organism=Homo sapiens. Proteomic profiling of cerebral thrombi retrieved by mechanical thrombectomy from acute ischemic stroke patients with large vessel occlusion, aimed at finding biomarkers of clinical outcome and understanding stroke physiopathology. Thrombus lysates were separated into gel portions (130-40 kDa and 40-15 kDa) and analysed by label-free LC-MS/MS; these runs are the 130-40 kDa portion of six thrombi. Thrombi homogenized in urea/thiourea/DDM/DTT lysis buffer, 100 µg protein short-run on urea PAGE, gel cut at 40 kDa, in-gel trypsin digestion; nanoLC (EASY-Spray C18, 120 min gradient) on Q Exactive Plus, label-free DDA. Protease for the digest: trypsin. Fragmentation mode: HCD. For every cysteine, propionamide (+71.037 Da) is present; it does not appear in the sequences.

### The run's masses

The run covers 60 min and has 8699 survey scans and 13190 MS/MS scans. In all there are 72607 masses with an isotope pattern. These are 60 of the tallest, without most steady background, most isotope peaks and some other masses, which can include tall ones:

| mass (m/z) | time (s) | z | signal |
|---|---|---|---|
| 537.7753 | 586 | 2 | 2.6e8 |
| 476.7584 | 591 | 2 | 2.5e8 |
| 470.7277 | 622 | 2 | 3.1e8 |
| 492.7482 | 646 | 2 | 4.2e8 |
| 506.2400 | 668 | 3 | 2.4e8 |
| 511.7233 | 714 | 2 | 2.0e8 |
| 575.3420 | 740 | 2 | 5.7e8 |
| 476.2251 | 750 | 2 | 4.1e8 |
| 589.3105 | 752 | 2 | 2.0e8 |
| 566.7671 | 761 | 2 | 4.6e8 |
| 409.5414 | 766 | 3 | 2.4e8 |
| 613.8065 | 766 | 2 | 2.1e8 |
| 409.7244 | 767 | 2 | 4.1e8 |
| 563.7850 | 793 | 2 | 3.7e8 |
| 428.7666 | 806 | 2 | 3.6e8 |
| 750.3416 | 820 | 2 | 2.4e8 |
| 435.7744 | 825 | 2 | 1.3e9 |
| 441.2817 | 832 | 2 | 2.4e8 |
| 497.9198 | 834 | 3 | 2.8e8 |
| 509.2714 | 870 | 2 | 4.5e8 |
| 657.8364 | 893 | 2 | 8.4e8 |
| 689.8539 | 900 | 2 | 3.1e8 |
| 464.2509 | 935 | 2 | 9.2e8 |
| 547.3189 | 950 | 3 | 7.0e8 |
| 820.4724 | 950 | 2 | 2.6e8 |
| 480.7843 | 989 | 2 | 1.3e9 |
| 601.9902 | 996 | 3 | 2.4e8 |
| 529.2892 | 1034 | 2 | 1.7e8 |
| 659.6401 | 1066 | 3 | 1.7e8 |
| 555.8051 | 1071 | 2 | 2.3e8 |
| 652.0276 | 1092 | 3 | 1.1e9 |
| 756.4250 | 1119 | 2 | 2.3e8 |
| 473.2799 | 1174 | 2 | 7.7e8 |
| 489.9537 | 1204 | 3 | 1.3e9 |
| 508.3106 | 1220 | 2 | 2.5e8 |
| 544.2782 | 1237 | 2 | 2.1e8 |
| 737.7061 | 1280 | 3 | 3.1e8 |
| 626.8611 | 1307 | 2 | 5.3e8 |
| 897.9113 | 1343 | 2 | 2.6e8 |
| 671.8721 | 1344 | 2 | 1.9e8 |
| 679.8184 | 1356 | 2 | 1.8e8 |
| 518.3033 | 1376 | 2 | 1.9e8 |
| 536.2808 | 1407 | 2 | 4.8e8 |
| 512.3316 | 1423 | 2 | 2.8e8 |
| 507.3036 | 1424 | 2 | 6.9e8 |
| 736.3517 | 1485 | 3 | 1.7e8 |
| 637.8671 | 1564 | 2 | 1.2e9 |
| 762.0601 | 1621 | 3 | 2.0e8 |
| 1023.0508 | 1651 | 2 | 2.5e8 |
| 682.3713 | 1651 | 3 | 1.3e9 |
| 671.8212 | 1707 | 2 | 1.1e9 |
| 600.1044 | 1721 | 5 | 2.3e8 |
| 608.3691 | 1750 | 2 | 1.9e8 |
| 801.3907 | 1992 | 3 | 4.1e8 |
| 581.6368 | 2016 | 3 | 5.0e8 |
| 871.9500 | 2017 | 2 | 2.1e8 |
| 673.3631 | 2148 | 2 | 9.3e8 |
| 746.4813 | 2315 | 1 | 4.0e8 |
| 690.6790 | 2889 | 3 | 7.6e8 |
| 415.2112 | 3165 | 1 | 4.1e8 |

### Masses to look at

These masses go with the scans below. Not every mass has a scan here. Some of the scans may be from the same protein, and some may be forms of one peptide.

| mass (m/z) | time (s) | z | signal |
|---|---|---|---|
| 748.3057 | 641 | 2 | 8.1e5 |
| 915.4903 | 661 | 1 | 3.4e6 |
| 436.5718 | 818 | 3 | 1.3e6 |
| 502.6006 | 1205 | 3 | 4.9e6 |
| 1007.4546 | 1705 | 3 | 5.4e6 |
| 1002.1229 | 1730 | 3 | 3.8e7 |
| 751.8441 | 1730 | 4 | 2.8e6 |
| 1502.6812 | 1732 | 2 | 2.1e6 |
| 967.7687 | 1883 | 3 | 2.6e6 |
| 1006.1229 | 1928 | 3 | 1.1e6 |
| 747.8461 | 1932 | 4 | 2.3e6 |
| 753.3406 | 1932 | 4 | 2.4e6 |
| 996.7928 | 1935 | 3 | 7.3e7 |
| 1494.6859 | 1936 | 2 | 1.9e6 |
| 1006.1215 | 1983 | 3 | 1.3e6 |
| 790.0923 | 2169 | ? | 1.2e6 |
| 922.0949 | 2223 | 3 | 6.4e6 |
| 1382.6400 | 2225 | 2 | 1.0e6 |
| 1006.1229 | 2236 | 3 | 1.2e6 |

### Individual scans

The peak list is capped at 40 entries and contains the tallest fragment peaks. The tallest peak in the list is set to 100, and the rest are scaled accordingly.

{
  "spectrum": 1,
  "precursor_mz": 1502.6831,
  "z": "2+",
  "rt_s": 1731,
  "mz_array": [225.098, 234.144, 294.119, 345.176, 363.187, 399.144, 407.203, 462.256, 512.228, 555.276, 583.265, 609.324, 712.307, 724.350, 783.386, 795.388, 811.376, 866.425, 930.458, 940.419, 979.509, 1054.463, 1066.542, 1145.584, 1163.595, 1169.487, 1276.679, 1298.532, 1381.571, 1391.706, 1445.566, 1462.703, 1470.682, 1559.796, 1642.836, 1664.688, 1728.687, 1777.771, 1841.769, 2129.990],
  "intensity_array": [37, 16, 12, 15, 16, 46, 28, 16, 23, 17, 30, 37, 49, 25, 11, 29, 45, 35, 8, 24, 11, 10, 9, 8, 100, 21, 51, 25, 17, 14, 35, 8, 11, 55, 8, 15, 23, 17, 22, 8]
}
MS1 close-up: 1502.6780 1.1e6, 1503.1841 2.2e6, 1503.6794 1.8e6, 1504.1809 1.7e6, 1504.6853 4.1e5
Assigned peaks:
mz,ion
234.14,y2
363.19,y3
462.26,y4
609.32,y5
724.35,y6
795.39,y7
866.43,y8
979.51,y9
1066.54,y10
1163.60,y11
1276.68,y12
1391.71,y13
1559.80,y15
225.10,b2
399.14,b3
512.23,b4
583.27,b5
712.31,b6
811.38,b7
940.42,b8
1054.46,b9
1169.49,b10
1298.53,b11
1445.57,b12
1728.69,b15
1841.77,b16
345.18,y3-H2O
1145.58,y11-H2O
1642.84,y16-CH4SO
2129.99,y20-CH4SO
1381.57,b12-CH4SO
1664.69,b15-CH4SO
1777.77,b16-CH4SO
783.39,a7
1470.68,precursor-CH4SO++
555.28,internal PSLAAD
Candidate sequences:
1. SHCIAEVENDEM[+15.9949]PADLPSLAADFVESK (99%)
Source protein: Albumin (ALB, P02768)

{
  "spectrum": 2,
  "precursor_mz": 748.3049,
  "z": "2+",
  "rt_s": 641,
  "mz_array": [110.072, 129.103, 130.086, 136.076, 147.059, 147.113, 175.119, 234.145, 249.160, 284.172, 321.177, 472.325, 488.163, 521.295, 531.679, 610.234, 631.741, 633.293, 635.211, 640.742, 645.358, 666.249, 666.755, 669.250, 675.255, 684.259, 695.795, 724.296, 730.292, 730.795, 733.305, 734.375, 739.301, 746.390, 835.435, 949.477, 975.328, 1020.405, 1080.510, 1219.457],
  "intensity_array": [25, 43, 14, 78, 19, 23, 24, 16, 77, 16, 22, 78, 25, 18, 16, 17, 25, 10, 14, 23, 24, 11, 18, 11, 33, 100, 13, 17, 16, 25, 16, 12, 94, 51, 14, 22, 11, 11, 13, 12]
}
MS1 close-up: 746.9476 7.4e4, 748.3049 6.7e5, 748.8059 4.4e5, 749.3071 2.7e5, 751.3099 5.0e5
Assigned peaks:
mz,ion
147.11,y1
234.15,y2
321.18,y3
521.30,y5
1219.46,y10
610.23,y10++
975.33,b7
129.10,y1-H2O
130.09,y1-NH3
249.16,a2
739.30,precursor-H2O++
136.08,imm(Y)
Candidate sequences:
1. YICENQDSISSK + a calcium ion in place of two protons (+37.947 Da) (site open) (40%)
2. anything else (60%)
Source protein: Albumin (ALB, P02768), if the peptide is right

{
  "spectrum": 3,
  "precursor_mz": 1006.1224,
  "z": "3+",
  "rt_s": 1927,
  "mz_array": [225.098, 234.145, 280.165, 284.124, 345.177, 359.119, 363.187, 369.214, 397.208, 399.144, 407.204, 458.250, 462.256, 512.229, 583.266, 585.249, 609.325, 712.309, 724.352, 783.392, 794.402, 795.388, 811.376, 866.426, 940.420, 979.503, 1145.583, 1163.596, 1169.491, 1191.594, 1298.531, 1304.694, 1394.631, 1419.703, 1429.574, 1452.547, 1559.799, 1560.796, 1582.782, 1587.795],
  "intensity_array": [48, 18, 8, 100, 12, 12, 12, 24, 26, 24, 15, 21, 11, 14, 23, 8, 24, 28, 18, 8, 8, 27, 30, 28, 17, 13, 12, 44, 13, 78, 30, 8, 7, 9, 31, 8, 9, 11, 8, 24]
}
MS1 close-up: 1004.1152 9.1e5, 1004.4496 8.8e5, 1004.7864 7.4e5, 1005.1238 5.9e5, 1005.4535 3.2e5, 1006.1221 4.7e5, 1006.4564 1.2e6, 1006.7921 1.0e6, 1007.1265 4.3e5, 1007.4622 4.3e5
Relative to scan 1, this peptide measures about 11.99 Da heavier. The peaks in common include scan 1's y2, y3, y4, y5, y6, y7, y8 and y9.
Assigned peaks:
mz,ion
234.15,y2
363.19,y3
462.26,y4
609.33,y5
724.35,y6
795.39,y7
866.43,y8
979.50,y9
1191.59,y11
1419.70,y13
1587.80,y15
794.40,y15++
225.10,b2
399.14,b3
512.23,b4
583.27,b5
712.31,b6
811.38,b7
940.42,b8
1169.49,b10
585.25,b10++
1298.53,b11
1429.57,b12
345.18,y3-H2O
284.12,internal PAD
359.12,internal END
397.21,internal PADL
Candidate sequences:
1. SHCIAEVENDEMPADLPS[+27.9949]LAADFVESK (55%)
2. anything else (45%)
Source protein: Albumin (ALB, P02768), if the peptide is right

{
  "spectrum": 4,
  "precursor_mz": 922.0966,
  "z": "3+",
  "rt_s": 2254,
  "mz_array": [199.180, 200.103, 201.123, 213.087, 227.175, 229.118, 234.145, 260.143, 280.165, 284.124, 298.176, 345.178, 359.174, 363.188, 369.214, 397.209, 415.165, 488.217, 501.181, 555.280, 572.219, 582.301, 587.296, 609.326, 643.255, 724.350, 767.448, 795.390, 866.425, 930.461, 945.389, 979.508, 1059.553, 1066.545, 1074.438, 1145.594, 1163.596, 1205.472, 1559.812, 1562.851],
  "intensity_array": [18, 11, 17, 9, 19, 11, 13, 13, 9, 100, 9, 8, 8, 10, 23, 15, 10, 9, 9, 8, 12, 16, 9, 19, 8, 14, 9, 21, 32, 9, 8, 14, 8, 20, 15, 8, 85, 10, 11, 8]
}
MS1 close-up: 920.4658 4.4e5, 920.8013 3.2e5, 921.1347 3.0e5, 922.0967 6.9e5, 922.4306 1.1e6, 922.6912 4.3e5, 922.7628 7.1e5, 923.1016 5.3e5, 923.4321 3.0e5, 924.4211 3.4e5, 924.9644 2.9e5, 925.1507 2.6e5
Compared with scan 1, this peptide measures about 240.08 Da lighter. Recurring here: scan 1's y5, y6, y7, y8, y9, y10, y11 and y15. Moved by the same mass: that scan's b12 to 1205.47 (b10 here).
Assigned peaks:
mz,ion
234.15,y2
363.19,y3
609.33,y5
724.35,y6
795.39,y7
866.43,y8
979.51,y9
1066.55,y10
1163.60,y11
582.30,y11++
1559.81,y15
359.17,b3
488.22,b4
945.39,b8
1074.44,b9
1205.47,b10
345.18,y3-H2O
1145.59,y11-H2O
260.14,a2
201.12,internal SL
229.12,internal EV
280.17,internal LPS-H2O
284.12,internal PAD
298.18,internal LPS
369.21,internal PSLA
397.21,internal PADL
415.17,internal MPAD
555.28,internal PSLAAD
Candidate sequences:
1. CIAEVENDEMPADLPSLAADFVESK (99%)
Source protein: Albumin (ALB, P02768)

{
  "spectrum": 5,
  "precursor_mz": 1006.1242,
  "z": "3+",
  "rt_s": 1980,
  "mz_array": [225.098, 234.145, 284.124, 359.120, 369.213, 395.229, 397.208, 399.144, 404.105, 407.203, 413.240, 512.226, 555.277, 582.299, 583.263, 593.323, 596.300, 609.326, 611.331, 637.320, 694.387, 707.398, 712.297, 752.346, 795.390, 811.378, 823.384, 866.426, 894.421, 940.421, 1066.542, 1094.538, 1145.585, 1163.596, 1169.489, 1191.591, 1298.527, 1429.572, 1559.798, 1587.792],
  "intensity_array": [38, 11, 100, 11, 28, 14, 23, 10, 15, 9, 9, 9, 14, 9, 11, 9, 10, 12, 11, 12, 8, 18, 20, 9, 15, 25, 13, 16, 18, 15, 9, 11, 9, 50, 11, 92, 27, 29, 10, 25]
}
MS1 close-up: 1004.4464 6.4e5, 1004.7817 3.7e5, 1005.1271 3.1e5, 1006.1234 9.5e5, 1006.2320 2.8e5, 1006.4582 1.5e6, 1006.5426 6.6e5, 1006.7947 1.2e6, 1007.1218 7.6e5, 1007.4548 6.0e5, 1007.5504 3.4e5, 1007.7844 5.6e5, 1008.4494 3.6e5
Assigned peaks:
mz,ion
637.32,y5
752.35,y6
823.38,y7
894.42,y8
1094.54,y10
1191.59,y11
596.30,y11++
1587.79,y15
225.10,b2
399.14,b3
512.23,b4
583.26,b5
811.38,b7
940.42,b8
1169.49,b10
1298.53,b11
1429.57,b12
284.12,internal PAD
359.12,internal END
369.21,internal PSLA
397.21,internal PADL
413.24,internal IAEV
555.28,internal PSLAAD
Candidate sequences:
1. SHCIAEVENDEMPADLPSLAADFVES[+27.9949]K (25%)
2. SHCIAEVENDEMPADLPS[+27.9949]LAADFVESK (15%)
3. anything else (60%)
Source protein: Albumin (ALB, P02768), if the peptide is right

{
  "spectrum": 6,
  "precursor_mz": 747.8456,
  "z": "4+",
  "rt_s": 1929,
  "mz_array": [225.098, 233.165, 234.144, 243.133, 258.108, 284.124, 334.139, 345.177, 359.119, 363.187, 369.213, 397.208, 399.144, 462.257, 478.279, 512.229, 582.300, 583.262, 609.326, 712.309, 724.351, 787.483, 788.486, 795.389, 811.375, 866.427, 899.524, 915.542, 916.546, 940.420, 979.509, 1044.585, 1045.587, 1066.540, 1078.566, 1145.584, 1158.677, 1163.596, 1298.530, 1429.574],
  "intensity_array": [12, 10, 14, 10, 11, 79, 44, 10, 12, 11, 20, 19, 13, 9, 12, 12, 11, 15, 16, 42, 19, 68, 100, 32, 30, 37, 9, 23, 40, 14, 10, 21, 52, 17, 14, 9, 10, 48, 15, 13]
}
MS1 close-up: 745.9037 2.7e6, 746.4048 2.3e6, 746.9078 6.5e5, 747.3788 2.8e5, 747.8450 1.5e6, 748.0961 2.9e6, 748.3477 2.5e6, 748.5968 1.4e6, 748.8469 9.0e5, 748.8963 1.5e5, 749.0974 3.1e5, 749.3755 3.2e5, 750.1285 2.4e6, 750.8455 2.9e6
Relative to scan 1, this peptide measures about 16.00 Da lighter. Recurring here: scan 1's y4, y5, y6, y7, y8, y9, y10 and y11. Moved by the same mass: scan 1's b12 to 1429.57.
Assigned peaks:
mz,ion
234.14,y2
363.19,y3
462.26,y4
609.33,y5
724.35,y6
795.39,y7
866.43,y8
979.51,y9
1066.54,y10
1163.60,y11
582.30,y11++
225.10,b2
399.14,b3
512.23,b4
583.26,b5
712.31,b6
811.38,b7
940.42,b8
1298.53,b11
1429.57,b12
345.18,y3-H2O
1145.58,y11-H2O
258.11,internal AAD
284.12,internal PAD
334.14,internal ADF
359.12,internal END
369.21,internal PSLA
397.21,internal PADL
Candidate sequences:
1. SHCIAEVENDEMPADLPSLAADFVESK (99%)
Source protein: Albumin (ALB, P02768)

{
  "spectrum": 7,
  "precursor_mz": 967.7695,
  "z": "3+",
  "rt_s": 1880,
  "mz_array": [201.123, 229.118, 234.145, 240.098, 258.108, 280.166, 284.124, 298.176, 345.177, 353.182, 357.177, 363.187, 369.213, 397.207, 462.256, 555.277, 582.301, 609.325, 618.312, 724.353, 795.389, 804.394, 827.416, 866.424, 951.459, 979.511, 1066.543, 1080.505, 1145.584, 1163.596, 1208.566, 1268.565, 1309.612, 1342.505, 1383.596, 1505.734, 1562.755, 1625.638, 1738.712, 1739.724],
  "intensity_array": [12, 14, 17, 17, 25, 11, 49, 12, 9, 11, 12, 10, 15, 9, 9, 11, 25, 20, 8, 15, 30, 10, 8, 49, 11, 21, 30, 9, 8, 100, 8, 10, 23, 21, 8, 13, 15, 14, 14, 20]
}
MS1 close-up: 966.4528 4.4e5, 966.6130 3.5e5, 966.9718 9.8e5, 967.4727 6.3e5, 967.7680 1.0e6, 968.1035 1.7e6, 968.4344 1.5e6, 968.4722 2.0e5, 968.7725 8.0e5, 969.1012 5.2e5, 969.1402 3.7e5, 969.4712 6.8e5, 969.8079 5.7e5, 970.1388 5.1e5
Against scan 6, this peptide measures about 87.07 Da lighter. Recurring here: that scan's y4, y5, y7, y8, y9, y10, y11 and y11++.
Assigned peaks:
mz,ion
234.15,y2
363.19,y3
462.26,y4
609.33,y5
795.39,y7
866.42,y8
979.51,y9
1066.54,y10
1163.60,y11
582.30,y11++
345.18,y3-H2O
1145.58,y11-H2O
201.12,internal SL
229.12,internal EV
258.11,internal AAD
280.17,internal LPS-H2O
284.12,internal PAD
298.18,internal LPS
369.21,internal PSLA
397.21,internal PADL
555.28,internal PSLAAD
Candidate sequences:
1. HCIAEVENDEMPADLPSLAADFVESK (90%)
Source protein: Albumin (ALB, P02768)

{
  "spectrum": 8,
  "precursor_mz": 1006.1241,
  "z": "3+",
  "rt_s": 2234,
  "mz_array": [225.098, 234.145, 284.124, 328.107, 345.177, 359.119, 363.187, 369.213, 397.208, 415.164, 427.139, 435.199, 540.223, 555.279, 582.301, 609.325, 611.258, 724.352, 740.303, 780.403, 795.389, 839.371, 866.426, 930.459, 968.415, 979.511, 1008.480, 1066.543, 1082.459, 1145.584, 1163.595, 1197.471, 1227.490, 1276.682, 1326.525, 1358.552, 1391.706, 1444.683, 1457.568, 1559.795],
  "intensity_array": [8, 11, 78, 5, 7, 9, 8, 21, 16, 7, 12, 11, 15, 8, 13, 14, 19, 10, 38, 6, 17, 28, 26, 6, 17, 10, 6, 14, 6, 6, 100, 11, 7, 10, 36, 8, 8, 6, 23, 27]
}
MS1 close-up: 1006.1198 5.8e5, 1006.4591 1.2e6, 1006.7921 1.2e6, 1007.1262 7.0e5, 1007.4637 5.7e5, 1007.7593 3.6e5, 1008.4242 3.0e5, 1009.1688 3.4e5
Relative to scan 6, this peptide measures about 28.00 Da heavier. The peaks in common include that scan's y5, y6, y7, y8, y9, y10, y11 and y11++. Shifted by that mass: that scan's b3 to 427.14, b4 to 540.22, b5 to 611.26, b6 to 740.30, b7 to 839.37.
Assigned peaks:
mz,ion
234.15,y2
363.19,y3
609.33,y5
724.35,y6
795.39,y7
866.43,y8
979.51,y9
1066.54,y10
1163.60,y11
582.30,y11++
1276.68,y12
1391.71,y13
1559.80,y15
780.40,y15++
427.14,b3
540.22,b4
611.26,b5
740.30,b6
839.37,b7
968.42,b8
1082.46,b9
1326.53,b11
1457.57,b12
345.18,y3-H2O
1145.58,y11-H2O
225.10,a2
284.12,internal PAD
359.12,internal END
369.21,internal PSLA
397.21,internal PADL
415.16,internal MPAD
555.28,internal PSLAAD
Candidate sequences:
1. [+27.9949]-SHCIAEVENDEMPADLPSLAADFVESK (75%)
2. S[+27.9949]HCIAEVENDEMPADLPSLAADFVESK (15%)
Source protein: Albumin (ALB, P02768)

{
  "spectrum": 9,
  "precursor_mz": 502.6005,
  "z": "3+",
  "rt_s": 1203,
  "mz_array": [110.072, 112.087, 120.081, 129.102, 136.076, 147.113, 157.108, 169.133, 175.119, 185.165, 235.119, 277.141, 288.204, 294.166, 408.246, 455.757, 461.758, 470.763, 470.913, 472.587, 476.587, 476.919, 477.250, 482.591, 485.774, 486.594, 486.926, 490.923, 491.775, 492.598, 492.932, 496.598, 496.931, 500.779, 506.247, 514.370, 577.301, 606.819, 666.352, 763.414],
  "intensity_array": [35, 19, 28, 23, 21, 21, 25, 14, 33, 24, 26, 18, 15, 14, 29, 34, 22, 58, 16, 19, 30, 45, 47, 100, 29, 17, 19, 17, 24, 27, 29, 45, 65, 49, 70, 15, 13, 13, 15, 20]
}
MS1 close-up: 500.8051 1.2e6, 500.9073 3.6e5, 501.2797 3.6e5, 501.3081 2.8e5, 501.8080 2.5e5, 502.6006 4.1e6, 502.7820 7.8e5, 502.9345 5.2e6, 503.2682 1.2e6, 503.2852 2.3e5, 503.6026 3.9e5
Assigned peaks: nothing assigned
Candidate sequences: unidentified

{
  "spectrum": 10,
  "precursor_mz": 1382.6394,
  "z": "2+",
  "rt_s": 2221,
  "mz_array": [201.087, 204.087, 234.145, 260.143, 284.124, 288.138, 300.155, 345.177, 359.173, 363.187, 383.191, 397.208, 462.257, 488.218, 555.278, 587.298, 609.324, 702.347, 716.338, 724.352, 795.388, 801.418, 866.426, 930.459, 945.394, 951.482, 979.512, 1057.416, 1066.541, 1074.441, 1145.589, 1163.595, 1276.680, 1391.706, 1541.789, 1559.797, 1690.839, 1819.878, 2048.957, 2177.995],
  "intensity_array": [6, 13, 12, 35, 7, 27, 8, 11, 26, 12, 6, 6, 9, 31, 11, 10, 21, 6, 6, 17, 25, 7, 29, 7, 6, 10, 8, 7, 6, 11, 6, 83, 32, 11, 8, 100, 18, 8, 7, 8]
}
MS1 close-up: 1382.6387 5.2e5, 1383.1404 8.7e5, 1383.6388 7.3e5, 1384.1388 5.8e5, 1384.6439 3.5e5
The same neutral mass as scan 4, at another charge. The peaks in common include that scan's y5, y6, y7, y8, y9, y10, y11 and y15.
Assigned peaks:
mz,ion
234.15,y2
363.19,y3
462.26,y4
609.32,y5
724.35,y6
795.39,y7
866.43,y8
979.51,y9
1066.54,y10
1163.60,y11
1276.68,y12
1391.71,y13
1559.80,y15
1690.84,y16
1819.88,y17
2048.96,y19
2178.00,y20
288.14,b2
359.17,b3
488.22,b4
945.39,b8
1074.44,b9
345.18,y3-H2O
1145.59,y11-H2O
1541.79,y15-H2O
1057.42,b9-NH3
260.14,a2
201.09,internal AE
284.12,internal PAD
300.16,internal AEV
397.21,internal PADL
555.28,internal PSLAAD
Candidate sequences:
1. CIAEVENDEMPADLPSLAADFVESK (99%)
Source protein: Albumin (ALB, P02768)

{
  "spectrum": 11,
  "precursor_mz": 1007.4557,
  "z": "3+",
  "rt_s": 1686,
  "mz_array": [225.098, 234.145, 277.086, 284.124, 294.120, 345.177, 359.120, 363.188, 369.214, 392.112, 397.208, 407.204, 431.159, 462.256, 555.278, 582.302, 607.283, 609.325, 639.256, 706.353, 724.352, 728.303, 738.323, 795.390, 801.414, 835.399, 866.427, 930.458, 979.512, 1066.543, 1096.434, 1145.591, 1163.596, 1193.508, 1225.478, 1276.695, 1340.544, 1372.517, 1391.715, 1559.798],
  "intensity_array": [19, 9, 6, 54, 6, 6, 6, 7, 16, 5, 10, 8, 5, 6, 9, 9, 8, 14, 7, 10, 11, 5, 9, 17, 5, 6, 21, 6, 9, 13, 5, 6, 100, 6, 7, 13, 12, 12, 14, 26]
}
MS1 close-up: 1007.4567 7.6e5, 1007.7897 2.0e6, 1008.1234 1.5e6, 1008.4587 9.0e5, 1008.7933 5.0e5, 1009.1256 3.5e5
Assigned peaks: nothing assigned
Candidate sequences: unidentified

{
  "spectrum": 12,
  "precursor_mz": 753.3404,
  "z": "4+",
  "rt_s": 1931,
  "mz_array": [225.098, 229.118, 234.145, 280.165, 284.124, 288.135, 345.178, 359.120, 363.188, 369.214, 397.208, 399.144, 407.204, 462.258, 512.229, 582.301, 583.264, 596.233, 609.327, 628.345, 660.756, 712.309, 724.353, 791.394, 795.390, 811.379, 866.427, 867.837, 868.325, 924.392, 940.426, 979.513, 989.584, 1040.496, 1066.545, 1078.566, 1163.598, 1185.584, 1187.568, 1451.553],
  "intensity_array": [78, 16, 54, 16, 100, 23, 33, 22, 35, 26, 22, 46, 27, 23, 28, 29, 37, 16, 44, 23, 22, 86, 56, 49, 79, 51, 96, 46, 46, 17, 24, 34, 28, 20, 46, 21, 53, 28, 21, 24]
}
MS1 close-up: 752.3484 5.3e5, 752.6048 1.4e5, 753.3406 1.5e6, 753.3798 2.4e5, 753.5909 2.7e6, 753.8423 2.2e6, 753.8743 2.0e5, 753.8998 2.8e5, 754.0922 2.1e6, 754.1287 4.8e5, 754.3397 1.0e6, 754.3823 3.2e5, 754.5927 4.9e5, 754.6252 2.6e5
Assigned peaks: nothing assigned
Candidate sequences: unassigned

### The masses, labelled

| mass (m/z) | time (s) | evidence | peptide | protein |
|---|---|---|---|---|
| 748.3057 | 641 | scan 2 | YICENQDSISSK and a calcium ion in place of two protons (+37.947 Da), position not fixed by the fragments (only a guess) | ALB, if the peptide is right |
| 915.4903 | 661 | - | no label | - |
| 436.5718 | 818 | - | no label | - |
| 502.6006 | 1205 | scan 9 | no label | - |
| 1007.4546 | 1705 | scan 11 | no label | - |
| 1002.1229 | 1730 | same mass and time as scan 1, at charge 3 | SHCIAEVENDEM[+15.9949]PADLPSLAADFVESK | ALB |
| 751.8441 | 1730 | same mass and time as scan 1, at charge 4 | SHCIAEVENDEM[+15.9949]PADLPSLAADFVESK | ALB |
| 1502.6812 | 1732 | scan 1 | SHCIAEVENDEM[+15.9949]PADLPSLAADFVESK | ALB |
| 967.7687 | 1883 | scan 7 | HCIAEVENDEMPADLPSLAADFVESK | ALB |
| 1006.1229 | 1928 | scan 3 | SHCIAEVENDEMPADLPS[+27.9949]LAADFVESK (uncertain) | ALB, if the peptide is right |
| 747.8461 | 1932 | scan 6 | SHCIAEVENDEMPADLPSLAADFVESK | ALB |
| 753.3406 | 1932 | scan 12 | no label | - |
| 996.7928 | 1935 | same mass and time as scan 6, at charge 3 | SHCIAEVENDEMPADLPSLAADFVESK | ALB |
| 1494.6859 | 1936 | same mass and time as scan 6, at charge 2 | SHCIAEVENDEMPADLPSLAADFVESK | ALB |
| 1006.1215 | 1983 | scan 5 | SHCIAEVENDEMPADLPSLAADFVES[+27.9949]K (only a guess) | ALB, if the peptide is right |
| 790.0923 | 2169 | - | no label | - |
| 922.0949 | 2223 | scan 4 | CIAEVENDEMPADLPSLAADFVESK | ALB |
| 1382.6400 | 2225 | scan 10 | CIAEVENDEMPADLPSLAADFVESK | ALB |
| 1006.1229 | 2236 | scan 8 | [+27.9949]-SHCIAEVENDEMPADLPSLAADFVESK (site uncertain) | ALB |

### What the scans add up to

- Scans 1, 4, 6, 7, 8 and 10: 3 peptides of Albumin (ALB, P02768). These scans cover residues 311-337 of its 609 residues. Scans 2, 3 and 5 may belong here too.